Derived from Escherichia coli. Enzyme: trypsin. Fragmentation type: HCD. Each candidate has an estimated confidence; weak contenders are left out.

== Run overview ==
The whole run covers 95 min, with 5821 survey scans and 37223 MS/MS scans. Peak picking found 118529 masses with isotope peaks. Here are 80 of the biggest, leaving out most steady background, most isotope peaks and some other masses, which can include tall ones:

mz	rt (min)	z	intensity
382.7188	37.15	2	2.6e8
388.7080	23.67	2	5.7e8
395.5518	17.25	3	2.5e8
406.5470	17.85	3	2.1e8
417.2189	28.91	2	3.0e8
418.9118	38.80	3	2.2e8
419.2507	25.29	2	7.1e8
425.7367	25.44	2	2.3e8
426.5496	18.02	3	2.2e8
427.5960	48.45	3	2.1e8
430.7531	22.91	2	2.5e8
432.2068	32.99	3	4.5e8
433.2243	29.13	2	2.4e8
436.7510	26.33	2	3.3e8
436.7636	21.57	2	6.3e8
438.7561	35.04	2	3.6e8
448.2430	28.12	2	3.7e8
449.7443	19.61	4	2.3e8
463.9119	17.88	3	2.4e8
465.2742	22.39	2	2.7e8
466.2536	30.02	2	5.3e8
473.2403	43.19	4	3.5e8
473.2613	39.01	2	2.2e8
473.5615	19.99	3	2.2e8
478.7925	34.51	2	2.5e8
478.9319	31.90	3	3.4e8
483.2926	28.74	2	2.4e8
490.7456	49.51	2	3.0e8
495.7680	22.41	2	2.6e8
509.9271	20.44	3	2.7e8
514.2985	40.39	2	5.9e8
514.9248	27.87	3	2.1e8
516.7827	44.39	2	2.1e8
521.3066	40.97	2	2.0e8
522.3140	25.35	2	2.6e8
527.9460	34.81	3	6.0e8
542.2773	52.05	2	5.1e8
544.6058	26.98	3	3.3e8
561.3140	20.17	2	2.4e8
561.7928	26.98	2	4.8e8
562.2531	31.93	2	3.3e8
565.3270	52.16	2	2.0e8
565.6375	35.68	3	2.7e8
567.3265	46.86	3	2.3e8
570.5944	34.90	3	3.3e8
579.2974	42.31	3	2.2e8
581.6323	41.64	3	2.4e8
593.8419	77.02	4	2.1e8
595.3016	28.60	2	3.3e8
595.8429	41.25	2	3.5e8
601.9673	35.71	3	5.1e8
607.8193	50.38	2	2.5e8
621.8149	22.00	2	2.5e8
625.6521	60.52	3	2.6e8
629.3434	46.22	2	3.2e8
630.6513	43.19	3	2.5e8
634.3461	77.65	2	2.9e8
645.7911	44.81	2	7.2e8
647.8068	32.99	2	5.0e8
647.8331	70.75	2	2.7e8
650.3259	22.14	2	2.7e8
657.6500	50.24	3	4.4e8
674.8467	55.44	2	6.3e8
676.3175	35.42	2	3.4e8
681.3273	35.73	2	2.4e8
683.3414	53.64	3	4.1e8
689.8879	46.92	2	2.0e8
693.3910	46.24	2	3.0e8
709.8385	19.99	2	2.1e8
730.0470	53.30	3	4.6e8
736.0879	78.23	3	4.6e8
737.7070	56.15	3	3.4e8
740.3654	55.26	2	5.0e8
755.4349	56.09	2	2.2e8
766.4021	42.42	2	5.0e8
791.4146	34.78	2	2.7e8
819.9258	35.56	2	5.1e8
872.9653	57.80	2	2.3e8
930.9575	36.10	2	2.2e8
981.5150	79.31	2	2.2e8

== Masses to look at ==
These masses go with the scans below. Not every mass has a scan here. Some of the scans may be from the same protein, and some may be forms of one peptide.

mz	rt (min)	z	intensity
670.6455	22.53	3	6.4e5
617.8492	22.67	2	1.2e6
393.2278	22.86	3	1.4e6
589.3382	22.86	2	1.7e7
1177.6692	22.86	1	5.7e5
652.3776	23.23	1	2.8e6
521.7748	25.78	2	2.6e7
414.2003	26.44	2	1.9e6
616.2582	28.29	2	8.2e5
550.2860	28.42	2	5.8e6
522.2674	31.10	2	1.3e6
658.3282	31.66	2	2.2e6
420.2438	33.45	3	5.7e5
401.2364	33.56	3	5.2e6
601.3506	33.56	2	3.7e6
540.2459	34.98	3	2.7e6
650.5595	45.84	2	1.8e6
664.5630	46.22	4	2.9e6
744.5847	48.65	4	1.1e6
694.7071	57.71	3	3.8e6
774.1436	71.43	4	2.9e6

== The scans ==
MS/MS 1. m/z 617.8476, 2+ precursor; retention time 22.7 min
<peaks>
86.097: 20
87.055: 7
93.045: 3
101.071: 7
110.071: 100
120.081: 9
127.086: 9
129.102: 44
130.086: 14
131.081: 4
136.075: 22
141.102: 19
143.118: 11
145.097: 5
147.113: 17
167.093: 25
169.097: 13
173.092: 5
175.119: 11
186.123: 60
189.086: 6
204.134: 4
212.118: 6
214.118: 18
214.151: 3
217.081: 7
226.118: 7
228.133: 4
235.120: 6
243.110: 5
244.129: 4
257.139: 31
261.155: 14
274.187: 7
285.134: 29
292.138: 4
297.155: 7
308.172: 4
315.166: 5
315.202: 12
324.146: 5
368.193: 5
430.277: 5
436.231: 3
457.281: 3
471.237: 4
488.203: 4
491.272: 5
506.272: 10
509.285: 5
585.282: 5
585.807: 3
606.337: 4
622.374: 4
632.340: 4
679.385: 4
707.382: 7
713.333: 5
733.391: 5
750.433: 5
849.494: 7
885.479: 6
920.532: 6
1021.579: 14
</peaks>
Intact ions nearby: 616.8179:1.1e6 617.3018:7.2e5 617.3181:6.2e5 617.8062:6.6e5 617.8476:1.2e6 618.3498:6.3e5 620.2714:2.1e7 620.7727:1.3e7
Peaks accounted for: 147.113 -> y1 +K | 315.202 -> y3 +PA | 509.285 -> y4 +H[Carbamidomethyl] | 622.374 -> y5 +L | 750.433 -> y6 +Q | 849.494 -> y7 +V | 920.532 -> y8 +A | 1021.579 -> y9 +T | 214.118 -> b2 +NV | 315.166 -> b3 +T | 129.102 -> y1-H2O | 130.086 -> y1-NH3 | 491.272 -> y4-H2O | 733.391 -> y6-NH3 | 297.155 -> b3-H2O | 368.193 -> b4-H2O | 87.055 -> a1 | 186.123 -> a2 | 141.102 -> int PA-CO | 145.097 -> int TA-CO | 169.097 -> int PA | 173.092 -> int TA | 228.133 -> int VQ | 292.138 -> int H[Carbamidomethyl]P | 308.172 -> int LH[Carbamidomethyl] | 436.231 -> int QLH[Carbamidomethyl] | 86.097 -> immonium L/I | 101.071 -> immonium Q | 110.071 -> immonium H
Call: NVTAVQLH[Carbamidomethyl]PAK
Confidence in the match: 75%

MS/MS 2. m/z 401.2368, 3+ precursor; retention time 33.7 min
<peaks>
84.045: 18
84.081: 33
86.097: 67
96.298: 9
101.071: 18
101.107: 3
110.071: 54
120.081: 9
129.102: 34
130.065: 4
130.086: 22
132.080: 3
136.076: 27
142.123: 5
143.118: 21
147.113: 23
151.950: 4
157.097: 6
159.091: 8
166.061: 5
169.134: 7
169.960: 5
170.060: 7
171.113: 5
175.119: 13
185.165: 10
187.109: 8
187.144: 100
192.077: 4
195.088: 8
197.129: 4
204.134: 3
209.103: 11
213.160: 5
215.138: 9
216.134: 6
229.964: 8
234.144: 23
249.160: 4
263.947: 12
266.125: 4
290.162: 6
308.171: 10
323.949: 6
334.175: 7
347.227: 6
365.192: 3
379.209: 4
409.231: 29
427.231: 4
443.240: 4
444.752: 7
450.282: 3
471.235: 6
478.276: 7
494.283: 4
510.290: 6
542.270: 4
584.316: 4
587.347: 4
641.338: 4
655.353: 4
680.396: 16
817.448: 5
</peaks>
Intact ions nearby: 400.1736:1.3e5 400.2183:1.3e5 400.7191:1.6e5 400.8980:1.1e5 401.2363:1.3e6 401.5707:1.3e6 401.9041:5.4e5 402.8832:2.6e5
Peaks accounted for: 147.113 -> y1 +K | 234.144 -> y2 +S | 347.227 -> y3 +L | 510.290 -> y4 +Y | 680.396 -> y6 +GL | 817.448 -> y7 +H | 409.231 -> y7++ | 444.752 -> y8++ +A | 494.283 -> y9++ +V | 215.138 -> b2 +TL | 290.162 -> b6++ | 129.102 -> y1-H2O | 130.086 -> y1-NH3 | 216.134 -> y2-H2O | 197.129 -> b2-H2O | 187.144 -> a2 | 143.118 -> int VA-CO | 171.113 -> int VA | 185.165 -> int LV-CO | 195.088 -> int HG | 209.103 -> int AH | 213.160 -> int LV | 266.125 -> int AHG | 308.171 -> int VAH | 334.175 -> int GLY | 365.192 -> int VAHG | 379.209 -> int AHGL | 471.235 -> int HGLY | 84.081 -> immonium K-NH3 | 86.097 -> immonium L/I | 101.107 -> immonium K | 110.071 -> immonium H | 136.076 -> immonium Y
Call: TLVAHGLYLSK
Confidence in the match: 99%

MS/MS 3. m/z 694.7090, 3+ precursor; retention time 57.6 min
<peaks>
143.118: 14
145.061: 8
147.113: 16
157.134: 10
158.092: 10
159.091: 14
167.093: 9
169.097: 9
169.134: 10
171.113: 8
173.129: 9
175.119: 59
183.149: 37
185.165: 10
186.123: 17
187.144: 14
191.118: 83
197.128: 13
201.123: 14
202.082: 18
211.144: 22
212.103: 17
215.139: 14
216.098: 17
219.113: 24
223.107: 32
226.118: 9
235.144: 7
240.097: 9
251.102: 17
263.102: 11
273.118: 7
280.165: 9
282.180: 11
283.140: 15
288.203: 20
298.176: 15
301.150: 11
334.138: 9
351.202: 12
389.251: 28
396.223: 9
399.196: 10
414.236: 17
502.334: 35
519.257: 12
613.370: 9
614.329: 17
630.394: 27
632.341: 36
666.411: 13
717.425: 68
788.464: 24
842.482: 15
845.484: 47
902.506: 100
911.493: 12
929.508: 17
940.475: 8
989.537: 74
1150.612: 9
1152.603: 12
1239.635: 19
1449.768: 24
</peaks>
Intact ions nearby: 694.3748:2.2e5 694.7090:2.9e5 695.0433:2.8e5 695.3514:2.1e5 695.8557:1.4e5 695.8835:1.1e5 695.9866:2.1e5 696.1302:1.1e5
Peaks accounted for: no ion series assigned
Call: unidentified

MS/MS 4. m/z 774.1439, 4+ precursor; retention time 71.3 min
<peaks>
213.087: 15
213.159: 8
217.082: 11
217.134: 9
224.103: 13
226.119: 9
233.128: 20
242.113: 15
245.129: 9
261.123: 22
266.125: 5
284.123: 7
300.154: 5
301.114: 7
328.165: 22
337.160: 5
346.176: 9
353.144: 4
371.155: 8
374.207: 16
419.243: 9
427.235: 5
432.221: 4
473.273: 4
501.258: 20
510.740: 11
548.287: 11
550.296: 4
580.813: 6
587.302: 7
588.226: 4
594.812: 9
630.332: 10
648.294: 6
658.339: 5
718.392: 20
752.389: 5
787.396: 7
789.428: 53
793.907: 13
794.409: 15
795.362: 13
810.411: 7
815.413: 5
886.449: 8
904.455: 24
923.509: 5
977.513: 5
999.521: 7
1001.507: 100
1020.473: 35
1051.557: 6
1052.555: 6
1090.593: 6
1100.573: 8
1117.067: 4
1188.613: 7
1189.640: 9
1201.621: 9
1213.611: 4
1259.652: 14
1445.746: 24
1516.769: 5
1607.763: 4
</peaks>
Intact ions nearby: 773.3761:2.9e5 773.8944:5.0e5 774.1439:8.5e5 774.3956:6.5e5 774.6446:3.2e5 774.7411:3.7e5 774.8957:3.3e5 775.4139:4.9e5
Peaks accounted for: 419.243 -> y3 +MLR | 548.287 -> y4 +E | 718.392 -> y6 +GL | 789.428 -> y7 +A | 904.455 -> y8 +D | 1001.507 -> y9 +P | 501.258 -> y9++ | 1100.573 -> y10 +V | 1201.621 -> y11 +T | 1445.746 -> y13 +PF | 1516.769 -> y14 +A | 886.449 -> y8-H2O | 242.113 -> b3-H2O | 371.155 -> b4-H2O | 213.087 -> int PD | 213.159 -> int LV | 217.082 -> int SE | 217.134 -> int PF-CO | 233.128 -> int PY-CO | 245.129 -> int PF | 261.123 -> int PY | 266.125 -> int GAH | 284.123 -> int PDA | 300.154 -> int VEA | 328.165 -> int PFT-H2O | 337.160 -> int GAHA | 346.176 -> int PFT | 374.207 -> int PYL | 473.273 -> int PYLV
Call: ATSEPYLVEAHIGAHAPFTVPDAGLEMLR with an M+1 precursor
Confidence in the match: 90%

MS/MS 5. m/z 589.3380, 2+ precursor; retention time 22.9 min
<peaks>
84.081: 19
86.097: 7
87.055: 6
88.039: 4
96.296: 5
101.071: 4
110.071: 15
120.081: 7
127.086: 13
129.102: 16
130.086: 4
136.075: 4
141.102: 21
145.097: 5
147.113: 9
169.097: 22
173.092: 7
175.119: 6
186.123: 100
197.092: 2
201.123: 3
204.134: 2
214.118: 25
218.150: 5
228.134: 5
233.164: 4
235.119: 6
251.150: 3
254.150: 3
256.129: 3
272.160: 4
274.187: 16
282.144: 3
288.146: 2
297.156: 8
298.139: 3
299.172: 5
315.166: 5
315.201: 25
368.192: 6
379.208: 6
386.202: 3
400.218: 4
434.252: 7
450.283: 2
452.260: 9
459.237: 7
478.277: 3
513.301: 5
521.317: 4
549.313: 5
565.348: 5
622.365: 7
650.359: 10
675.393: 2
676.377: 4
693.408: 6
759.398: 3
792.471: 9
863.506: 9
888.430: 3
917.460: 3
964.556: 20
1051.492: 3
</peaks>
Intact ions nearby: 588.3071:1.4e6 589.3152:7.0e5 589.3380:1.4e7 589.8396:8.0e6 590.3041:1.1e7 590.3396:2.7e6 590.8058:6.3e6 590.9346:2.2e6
Peaks accounted for: 147.113 -> y1 +K | 218.150 -> y2 +A | 315.201 -> y3 +P | 452.260 -> y4 +H | 565.348 -> y5 +L | 693.408 -> y6 +Q | 792.471 -> y7 +V | 863.506 -> y8 +A | 964.556 -> y9 +T | 214.118 -> b2 +NV | 315.166 -> b3 +T | 386.202 -> b4 +A | 129.102 -> y1-H2O | 130.086 -> y1-NH3 | 201.123 -> y2-NH3 | 434.252 -> y4-H2O | 676.377 -> y6-NH3 | 197.092 -> b2-NH3 | 297.156 -> b3-H2O | 298.139 -> b3-NH3 | 368.192 -> b4-H2O | 87.055 -> a1 | 186.123 -> a2 | 141.102 -> int PA-CO | 145.097 -> int TA-CO | 169.097 -> int PA | 173.092 -> int TA | 228.134 -> int VQ | 235.119 -> int HP | 251.150 -> int LH | 254.150 -> int VTA-H2O | 272.160 -> int VTA | 299.172 -> int AVQ | 379.208 -> int QLH | 400.218 -> int TAVQ | 478.277 -> int VQLH | 84.081 -> immonium K-NH3 | 86.097 -> immonium L/I | 101.071 -> immonium Q | 110.071 -> immonium H
Call: NVTAVQLHPAK
Confidence in the match: 99%

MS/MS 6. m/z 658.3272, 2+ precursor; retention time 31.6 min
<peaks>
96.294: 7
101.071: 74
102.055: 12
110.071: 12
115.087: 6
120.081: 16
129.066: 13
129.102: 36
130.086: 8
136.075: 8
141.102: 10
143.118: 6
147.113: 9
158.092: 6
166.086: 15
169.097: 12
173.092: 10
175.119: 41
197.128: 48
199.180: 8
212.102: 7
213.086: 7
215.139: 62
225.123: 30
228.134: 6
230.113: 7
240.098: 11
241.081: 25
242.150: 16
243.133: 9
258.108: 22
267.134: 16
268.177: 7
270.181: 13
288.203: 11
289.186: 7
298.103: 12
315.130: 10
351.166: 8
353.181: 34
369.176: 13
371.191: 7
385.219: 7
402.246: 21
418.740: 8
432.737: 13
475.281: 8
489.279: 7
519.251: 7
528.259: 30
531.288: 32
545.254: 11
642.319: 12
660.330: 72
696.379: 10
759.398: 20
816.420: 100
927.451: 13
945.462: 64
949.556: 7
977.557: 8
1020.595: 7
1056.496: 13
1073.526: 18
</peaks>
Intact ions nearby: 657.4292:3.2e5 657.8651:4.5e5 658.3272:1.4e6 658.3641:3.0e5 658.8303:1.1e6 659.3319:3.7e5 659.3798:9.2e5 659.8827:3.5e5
Peaks accounted for: 175.119 -> y1 +R | 288.203 -> y2 +I | 402.246 -> y3 +N | 531.288 -> y4 +E | 660.330 -> y5 +E | 759.398 -> y6 +V | 816.420 -> y7 +G | 945.462 -> y8 +E | 1073.526 -> y9 +Q | 243.133 -> b2 +EL | 371.191 -> b3 +Q | 158.092 -> y1-NH3 | 385.219 -> y3-NH3 | 642.319 -> y5-H2O | 927.451 -> y8-H2O | 1056.496 -> y9-NH3 | 528.259 -> y9-H2O++ | 225.123 -> b2-H2O | 353.181 -> b3-H2O | 102.055 -> a1 | 215.139 -> a2 | 228.134 -> int NI | 230.113 -> int QE-CO | 240.098 -> int QE-H2O | 242.150 -> int LQ | 258.108 -> int QE | 315.130 -> int QEG | 101.071 -> immonium Q
Call: ELQEGVEENIR
Confidence in the match: 99%

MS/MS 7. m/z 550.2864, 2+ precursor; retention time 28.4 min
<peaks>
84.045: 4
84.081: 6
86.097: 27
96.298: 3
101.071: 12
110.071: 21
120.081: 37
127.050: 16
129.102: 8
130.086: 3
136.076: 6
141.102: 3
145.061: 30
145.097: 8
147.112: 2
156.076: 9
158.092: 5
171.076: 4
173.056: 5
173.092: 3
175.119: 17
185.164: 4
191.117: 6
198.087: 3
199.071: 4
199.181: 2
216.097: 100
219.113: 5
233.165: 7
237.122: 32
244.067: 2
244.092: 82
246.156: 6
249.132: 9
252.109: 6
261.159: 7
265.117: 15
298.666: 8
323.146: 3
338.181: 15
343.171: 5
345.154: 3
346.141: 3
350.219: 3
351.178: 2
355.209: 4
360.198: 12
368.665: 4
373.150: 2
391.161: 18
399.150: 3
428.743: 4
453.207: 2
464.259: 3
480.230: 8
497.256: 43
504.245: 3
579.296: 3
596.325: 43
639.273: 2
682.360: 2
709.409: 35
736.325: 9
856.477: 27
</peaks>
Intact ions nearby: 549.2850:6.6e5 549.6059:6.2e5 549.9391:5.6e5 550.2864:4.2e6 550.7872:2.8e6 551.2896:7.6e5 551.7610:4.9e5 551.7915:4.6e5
Peaks accounted for: 175.119 -> y1 +R | 246.156 -> y2 +A | 360.198 -> y3 +N | 497.256 -> y4 +H | 249.132 -> y4++ | 596.325 -> y5 +V | 298.666 -> y5++ | 709.409 -> y6 +L | 355.209 -> y6++ | 856.477 -> y7 +F | 428.743 -> y7++ | 464.259 -> y8++ +A | 173.056 -> b1 +[Carbamidomethyl]-D | 244.092 -> b2 +A | 391.161 -> b3 +F | 504.245 -> b4 +L | 158.092 -> y1-NH3 | 343.171 -> y3-NH3 | 480.230 -> y4-NH3 | 579.296 -> y5-NH3 | 373.150 -> b3-H2O | 145.061 -> a1 | 216.097 -> a2 | 191.117 -> int AF-CO | 219.113 -> int AF | 233.165 -> int FL-CO | 252.109 -> int HN | 261.159 -> int FL | 323.146 -> int HNA | 350.219 -> int LVH | 351.178 -> int VHN | 86.097 -> immonium L/I | 110.071 -> immonium H | 120.081 -> immonium F
Call: [Carbamidomethyl]-DAFLVHNAR
Confidence in the match: 80%
Other contenders: D[Carbamidomethyl]AFLVHNAR 10%
The peaks do not settle the modification site.

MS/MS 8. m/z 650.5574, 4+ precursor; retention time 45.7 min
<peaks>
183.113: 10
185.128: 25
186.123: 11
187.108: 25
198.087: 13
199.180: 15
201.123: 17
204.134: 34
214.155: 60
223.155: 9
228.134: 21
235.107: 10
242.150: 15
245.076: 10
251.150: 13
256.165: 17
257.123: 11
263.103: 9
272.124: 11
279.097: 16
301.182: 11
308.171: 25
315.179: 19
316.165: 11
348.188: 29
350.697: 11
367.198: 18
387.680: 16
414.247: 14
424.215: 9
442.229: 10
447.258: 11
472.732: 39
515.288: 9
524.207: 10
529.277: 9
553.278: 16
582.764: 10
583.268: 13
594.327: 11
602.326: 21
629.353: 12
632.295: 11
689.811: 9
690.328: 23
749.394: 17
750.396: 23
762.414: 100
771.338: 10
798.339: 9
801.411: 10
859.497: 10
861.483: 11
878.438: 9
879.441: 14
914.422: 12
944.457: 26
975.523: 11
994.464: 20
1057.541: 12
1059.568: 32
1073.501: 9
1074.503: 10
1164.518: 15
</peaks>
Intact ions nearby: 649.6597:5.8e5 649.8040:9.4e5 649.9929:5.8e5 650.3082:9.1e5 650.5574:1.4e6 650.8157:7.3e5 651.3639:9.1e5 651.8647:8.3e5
Peaks accounted for: 204.134 -> y2 +GK | 367.198 -> y3 +Y | 553.278 -> y4 +W | 690.328 -> y5 +H | 914.422 -> y7 +SH | 1164.518 -> y9 +SY | 582.764 -> y9++ | 632.295 -> y10++ +V | 689.811 -> y11++ +D | 771.338 -> y12++ +Y | 308.171 -> b3 +GLH | 629.353 -> b6 +IHA | 315.179 -> b6++ | 350.697 -> b7++ +A | 944.457 -> b9 +ED | 472.732 -> b9++ | 1057.541 -> b10 +L | 529.277 -> b10++ | 186.123 -> y2-H2O | 187.108 -> y2-NH3 | 272.124 -> int AAE | 583.268 -> y9++ isotope
Call: GLHIHAAEDLYDVSYSHHWYGK with an M+1 precursor
Confidence in the match: 99%

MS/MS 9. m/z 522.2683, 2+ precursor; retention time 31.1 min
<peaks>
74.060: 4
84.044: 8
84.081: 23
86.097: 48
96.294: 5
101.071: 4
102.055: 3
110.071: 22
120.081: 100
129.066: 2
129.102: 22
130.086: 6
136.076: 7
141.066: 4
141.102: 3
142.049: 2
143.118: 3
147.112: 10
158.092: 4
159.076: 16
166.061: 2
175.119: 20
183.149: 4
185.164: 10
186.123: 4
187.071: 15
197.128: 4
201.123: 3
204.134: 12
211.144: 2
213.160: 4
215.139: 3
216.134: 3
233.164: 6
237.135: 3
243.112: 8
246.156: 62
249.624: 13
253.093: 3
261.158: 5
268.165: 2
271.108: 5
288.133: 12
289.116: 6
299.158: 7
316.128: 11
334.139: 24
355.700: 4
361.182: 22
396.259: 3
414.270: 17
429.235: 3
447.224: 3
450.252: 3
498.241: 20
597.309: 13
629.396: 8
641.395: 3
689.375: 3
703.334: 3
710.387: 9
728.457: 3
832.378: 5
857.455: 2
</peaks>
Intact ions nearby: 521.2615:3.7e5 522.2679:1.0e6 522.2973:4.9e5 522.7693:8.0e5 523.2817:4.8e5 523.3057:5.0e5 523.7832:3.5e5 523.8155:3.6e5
Peaks accounted for: 175.119 -> y1 +R | 246.156 -> y2 +A | 361.182 -> y3 +N[Deamidated] | 498.241 -> y4 +H | 249.624 -> y4++ | 597.309 -> y5 +V | 299.158 -> y5++ | 710.387 -> y6 +L | 355.700 -> y6++ | 857.455 -> y7 +F | 429.235 -> y7++ | 187.071 -> b2 +DA | 334.139 -> b3 +F | 447.224 -> b4 +L | 158.092 -> y1-NH3 | 316.128 -> b3-H2O | 159.076 -> a2 | 185.164 -> int LV-CO | 213.160 -> int LV | 233.164 -> int FL-CO | 237.135 -> int VH | 253.093 -> int HN[Deamidated] | 261.158 -> int FL | 86.097 -> immonium L/I | 110.071 -> immonium H | 120.081 -> immonium F
Call: DAFLVHN[Deamidated]AR
Confidence in the match: 99%

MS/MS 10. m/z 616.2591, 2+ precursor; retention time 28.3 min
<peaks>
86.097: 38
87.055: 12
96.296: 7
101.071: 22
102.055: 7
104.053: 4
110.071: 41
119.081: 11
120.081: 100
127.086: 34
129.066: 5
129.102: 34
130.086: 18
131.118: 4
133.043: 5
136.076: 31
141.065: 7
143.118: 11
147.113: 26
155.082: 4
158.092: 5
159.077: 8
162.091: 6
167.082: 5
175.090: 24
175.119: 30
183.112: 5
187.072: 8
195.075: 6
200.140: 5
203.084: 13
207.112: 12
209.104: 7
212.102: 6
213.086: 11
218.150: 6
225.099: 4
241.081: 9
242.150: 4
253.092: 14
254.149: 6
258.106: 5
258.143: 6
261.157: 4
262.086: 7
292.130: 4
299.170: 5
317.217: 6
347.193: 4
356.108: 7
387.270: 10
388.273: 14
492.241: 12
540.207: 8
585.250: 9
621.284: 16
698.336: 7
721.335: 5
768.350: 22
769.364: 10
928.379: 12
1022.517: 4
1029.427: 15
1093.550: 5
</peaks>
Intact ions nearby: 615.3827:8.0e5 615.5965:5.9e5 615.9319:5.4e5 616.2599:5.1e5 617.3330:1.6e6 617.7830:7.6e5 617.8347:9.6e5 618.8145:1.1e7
Peaks accounted for: 175.119 -> y1 +R | 492.241 -> y4 +TTD | 621.284 -> y5 +E | 768.350 -> y6 +F | 928.379 -> y7 +C[Carbamidomethyl] | 1029.427 -> y8 +T | 203.084 -> b2 +AM | 158.092 -> y1-NH3 | 175.090 -> a2 | 102.055 -> immonium E | 104.053 -> immonium M | 120.081 -> immonium F | 133.043 -> immonium C(cam)
Call: AMTC[Carbamidomethyl]FETTDR
Confidence in the match: 99%

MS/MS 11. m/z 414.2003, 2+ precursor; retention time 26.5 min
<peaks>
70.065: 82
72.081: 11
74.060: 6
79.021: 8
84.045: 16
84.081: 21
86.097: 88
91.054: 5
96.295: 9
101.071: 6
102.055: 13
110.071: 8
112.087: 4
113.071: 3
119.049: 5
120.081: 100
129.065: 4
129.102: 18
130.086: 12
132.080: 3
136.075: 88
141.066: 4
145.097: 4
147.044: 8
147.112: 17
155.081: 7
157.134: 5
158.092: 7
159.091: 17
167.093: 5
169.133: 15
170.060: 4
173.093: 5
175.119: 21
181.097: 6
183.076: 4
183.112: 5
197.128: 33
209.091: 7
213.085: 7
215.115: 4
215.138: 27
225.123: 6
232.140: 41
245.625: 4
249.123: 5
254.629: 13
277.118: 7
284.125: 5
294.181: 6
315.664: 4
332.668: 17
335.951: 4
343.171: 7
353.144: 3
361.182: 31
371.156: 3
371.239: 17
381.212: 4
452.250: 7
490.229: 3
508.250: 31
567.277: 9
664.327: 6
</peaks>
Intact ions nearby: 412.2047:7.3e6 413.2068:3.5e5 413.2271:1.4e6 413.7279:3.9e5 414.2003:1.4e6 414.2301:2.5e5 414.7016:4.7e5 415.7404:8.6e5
Peaks accounted for: 147.112 -> y1 +K | 294.181 -> y2 +F | 381.212 -> y3 +S | 452.250 -> y4 +A | 567.277 -> y5 +D | 664.327 -> y6 +P | 332.668 -> y6++ | 129.102 -> y1-H2O | 130.086 -> y1-NH3 | 284.125 -> int PDA | 371.156 -> int PDAS | 70.065 -> immonium P | 84.081 -> immonium K-NH3 | 120.081 -> immonium F | 136.075 -> immonium Y
Call: YPDASFK
Confidence in the match: 99%

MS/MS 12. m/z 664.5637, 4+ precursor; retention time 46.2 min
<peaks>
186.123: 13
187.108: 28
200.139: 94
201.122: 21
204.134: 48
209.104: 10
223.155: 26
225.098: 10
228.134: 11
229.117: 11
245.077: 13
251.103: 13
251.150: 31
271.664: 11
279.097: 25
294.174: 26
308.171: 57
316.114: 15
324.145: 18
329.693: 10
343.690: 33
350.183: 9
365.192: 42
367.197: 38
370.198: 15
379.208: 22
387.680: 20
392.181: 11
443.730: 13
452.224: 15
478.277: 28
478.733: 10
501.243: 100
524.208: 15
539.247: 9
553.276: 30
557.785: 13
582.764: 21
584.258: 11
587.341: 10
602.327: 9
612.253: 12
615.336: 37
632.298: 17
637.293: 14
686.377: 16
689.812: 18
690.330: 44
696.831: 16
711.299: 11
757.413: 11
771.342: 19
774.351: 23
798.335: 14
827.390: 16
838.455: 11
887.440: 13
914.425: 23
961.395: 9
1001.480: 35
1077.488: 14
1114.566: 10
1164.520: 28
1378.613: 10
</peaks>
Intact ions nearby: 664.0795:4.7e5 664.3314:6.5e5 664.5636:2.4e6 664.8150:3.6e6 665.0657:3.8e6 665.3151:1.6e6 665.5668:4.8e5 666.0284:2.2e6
Peaks accounted for: 204.134 -> y2 +GK | 367.197 -> y3 +Y | 553.276 -> y4 +W | 690.330 -> y5 +H | 827.390 -> y6 +H | 914.425 -> y7 +S | 1077.488 -> y8 +Y | 539.247 -> y8++ | 1164.520 -> y9 +S | 582.764 -> y9++ | 632.298 -> y10++ +V | 1378.613 -> y11 +D | 689.812 -> y11++ | 771.342 -> y12++ +Y | 228.134 -> b2 +[Carbamidomethyl]-GL | 365.192 -> b3 +H | 478.277 -> b4 +I | 615.336 -> b5 +H | 308.171 -> b5++ | 686.377 -> b6 +A | 343.690 -> b6++ | 757.413 -> b7 +A | 379.208 -> b7++ | 443.730 -> b8++ +E | 1001.480 -> b9 +D | 501.243 -> b9++ | 1114.566 -> b10 +L | 557.785 -> b10++ | 696.831 -> b12++ +YD | 186.123 -> y2-H2O | 187.108 -> y2-NH3 | 200.139 -> a2 | 587.341 -> a5 | 201.122 -> int DL-CO | 209.104 -> int HA | 223.155 -> int LH-CO | 225.098 -> int SH | 229.117 -> int DL | 245.077 -> int ED | 251.103 -> int SY | 251.150 -> int LH | 279.097 -> int YD | 316.114 -> int AED | 324.145 -> int HW | 392.181 -> int DLY
Call: [Carbamidomethyl]-GLHIHAAEDLYDVSYSHHWYGK
Confidence in the match: 75%

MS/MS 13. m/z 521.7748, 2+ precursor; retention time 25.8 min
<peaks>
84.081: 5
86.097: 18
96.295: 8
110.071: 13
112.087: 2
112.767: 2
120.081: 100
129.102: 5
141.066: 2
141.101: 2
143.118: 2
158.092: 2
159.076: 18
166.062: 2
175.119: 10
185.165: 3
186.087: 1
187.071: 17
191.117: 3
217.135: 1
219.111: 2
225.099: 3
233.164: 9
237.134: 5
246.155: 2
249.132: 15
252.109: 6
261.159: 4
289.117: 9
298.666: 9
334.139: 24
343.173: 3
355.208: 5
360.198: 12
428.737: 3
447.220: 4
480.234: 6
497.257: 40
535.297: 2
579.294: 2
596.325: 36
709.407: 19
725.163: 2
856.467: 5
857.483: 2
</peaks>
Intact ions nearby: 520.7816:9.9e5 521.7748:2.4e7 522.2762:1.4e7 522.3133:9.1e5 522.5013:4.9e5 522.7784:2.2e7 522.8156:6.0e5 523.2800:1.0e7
Compared with scan 9, this peptide measures about 0.99 Da lighter. Recurring here: that scan's b2, b3, b4, y1 and y2. Shifted by that mass, divided by the ion's charge: scan 9's y3 to 360.198, y4 to 497.257, y4++ to 249.132, y5 to 596.325, y5++ to 298.666.
Peaks accounted for: 175.119 -> y1 +R | 246.155 -> y2 +A | 360.198 -> y3 +N | 497.257 -> y4 +H | 249.132 -> y4++ | 596.325 -> y5 +V | 298.666 -> y5++ | 709.407 -> y6 +L | 355.208 -> y6++ | 428.737 -> y7++ +F | 187.071 -> b2 +DA | 334.139 -> b3 +F | 447.220 -> b4 +L | 158.092 -> y1-NH3 | 343.173 -> y3-NH3 | 480.234 -> y4-NH3 | 579.294 -> y5-NH3 | 159.076 -> a2 | 186.087 -> int NA | 191.117 -> int AF-CO | 219.111 -> int AF | 233.164 -> int FL-CO | 237.134 -> int VH | 252.109 -> int HN | 261.159 -> int FL | 86.097 -> immonium L/I | 110.071 -> immonium H | 112.087 -> immonium R-NH3 | 120.081 -> immonium F
Call: DAFLVHNAR
Confidence in the match: 99%

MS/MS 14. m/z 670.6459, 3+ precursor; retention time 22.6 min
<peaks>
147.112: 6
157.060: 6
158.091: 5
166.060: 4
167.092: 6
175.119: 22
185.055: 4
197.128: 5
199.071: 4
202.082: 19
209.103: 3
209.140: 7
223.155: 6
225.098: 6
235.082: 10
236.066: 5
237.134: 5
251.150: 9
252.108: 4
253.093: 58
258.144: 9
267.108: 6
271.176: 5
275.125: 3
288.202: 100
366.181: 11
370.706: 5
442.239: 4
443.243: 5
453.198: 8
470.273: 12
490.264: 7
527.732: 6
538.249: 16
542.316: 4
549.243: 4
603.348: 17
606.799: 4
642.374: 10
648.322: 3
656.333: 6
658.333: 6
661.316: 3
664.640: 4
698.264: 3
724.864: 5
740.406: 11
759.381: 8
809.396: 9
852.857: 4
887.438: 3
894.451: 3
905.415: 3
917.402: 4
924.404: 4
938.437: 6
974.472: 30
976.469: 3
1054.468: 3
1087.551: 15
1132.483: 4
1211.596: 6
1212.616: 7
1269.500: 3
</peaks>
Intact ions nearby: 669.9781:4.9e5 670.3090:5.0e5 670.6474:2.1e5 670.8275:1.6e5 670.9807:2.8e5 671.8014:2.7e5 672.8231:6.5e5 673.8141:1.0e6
Peaks accounted for: 175.119 -> y1 +R | 288.202 -> y2 +I | 490.264 -> y4 +SD | 603.348 -> y5 +L | 740.406 -> y6 +H | 370.706 -> y6++ | 1211.596 -> y10 | 202.082 -> b2 +SN | 698.264 -> b6 | 917.402 -> b16++ | 158.091 -> y1-NH3 | 271.176 -> y2-NH3 | 974.472 -> y8-NH3 | 185.055 -> b2-NH3 | 209.140 -> int HV-CO | 223.155 -> int HL-CO | 237.134 -> int HV | 251.150 -> int HL | 252.108 -> int NH | 275.125 -> int HH
Call: SNMNNHVGYNHHLSDIR with an M+2 precursor
Confidence in the match: 90%
Other contenders: SNMNNHVGYN[Deamidated]HHLSDIR with an M+1 precursor 5%
A deamidated peptide is hard to tell from a heavier isotope of the unmodified one.

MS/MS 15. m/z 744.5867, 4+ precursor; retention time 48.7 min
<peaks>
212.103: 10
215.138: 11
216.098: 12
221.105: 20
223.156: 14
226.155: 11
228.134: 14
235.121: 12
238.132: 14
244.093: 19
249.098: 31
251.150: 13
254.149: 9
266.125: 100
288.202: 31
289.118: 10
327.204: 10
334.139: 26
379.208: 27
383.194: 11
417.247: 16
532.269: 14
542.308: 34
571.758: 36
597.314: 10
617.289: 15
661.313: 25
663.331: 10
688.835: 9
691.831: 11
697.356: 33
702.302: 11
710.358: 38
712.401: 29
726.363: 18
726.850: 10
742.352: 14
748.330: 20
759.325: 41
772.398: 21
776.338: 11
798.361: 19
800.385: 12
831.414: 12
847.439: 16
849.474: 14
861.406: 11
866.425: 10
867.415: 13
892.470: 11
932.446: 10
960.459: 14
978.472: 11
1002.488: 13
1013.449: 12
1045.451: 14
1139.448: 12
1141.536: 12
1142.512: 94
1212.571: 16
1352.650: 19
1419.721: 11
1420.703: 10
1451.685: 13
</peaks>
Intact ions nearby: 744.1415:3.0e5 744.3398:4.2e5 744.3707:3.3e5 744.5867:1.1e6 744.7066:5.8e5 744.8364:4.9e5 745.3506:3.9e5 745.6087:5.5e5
Peaks accounted for: no ion series assigned
Call: no reliable match

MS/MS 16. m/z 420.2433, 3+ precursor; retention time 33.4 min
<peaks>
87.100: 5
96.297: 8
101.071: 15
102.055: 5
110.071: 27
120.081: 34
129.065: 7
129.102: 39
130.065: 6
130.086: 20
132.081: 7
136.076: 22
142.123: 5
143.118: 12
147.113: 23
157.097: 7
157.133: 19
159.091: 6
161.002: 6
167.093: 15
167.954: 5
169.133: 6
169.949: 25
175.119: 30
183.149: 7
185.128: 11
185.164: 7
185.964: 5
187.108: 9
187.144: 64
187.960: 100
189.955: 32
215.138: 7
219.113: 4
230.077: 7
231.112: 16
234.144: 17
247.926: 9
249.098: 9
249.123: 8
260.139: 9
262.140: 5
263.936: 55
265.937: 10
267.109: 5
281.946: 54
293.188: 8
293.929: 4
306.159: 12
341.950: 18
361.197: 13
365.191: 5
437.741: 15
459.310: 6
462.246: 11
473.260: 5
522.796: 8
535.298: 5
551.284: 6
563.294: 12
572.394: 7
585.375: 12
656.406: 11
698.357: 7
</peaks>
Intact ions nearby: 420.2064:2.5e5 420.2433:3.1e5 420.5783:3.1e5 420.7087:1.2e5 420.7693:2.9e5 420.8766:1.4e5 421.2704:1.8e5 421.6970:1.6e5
Against scan 2, the neutral mass is about 57.02 Da heavier. Recurring here: scan 2's b2, y1 and y2. Moved by the same mass, divided by the ion's charge: that scan's y7++ to 437.741, y8++ to 473.260, y9++ to 522.796.
Peaks accounted for: 147.113 -> y1 +K | 234.144 -> y2 +S | 437.741 -> y7++ | 473.260 -> y8++ +A | 522.796 -> y9++ +V | 215.138 -> b2 +TL | 129.102 -> y1-H2O | 130.086 -> y1-NH3 | 187.144 -> a2 | 365.191 -> int VAH[Carbamidomethyl] | 110.071 -> immonium H | 136.076 -> immonium Y
Call: TLVAH[Carbamidomethyl]GLYLSK
Confidence in the match: 70%

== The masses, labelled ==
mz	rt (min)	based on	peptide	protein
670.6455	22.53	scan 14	SNMNNHVGYNHHLSDIR with an M+2 precursor	ssnA
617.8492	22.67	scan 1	NVTAVQLH[Carbamidomethyl]PAK (uncertain)	ssnA, if the peptide is right
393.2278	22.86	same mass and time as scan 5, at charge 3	NVTAVQLHPAK	ssnA
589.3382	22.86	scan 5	NVTAVQLHPAK	ssnA
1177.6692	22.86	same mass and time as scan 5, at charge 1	NVTAVQLHPAK	ssnA
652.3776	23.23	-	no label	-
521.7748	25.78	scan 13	DAFLVHNAR	ssnA
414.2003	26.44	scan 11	YPDASFK	ssnA
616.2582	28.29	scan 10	AMTC[Carbamidomethyl]FETTDR	ssnA
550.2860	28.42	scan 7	[Carbamidomethyl]-DAFLVHNAR (site uncertain)	ssnA
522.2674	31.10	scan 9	DAFLVHN[Deamidated]AR	ssnA
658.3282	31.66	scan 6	ELQEGVEENIR	ssnA
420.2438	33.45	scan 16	TLVAH[Carbamidomethyl]GLYLSK (uncertain)	ssnA, if the peptide is right
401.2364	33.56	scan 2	TLVAHGLYLSK	ssnA
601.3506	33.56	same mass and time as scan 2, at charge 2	TLVAHGLYLSK	ssnA
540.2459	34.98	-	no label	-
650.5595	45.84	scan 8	GLHIHAAEDLYDVSYSHHWYGK with an M+1 precursor	ssnA
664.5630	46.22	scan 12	[Carbamidomethyl]-GLHIHAAEDLYDVSYSHHWYGK (uncertain)	ssnA, if the peptide is right
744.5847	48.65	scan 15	no label	-
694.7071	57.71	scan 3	no label	-
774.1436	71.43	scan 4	ATSEPYLVEAHIGAHAPFTVPDAGLEMLR with an M+1 precursor	ssnA

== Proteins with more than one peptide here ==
- Scans 2, 4, 5, 6, 7, 8, 9, 10, 11, 13 and 14: 9 peptides of Putative aminohydrolase SsnA (ssnA, Q46812). These scans cover residues 6-16, 41-47, 150-159, 165-175, 186-214, 223-244, 260-270 and 280-305 of its 442 residues. Scans 1, 12 and 16 may belong here too.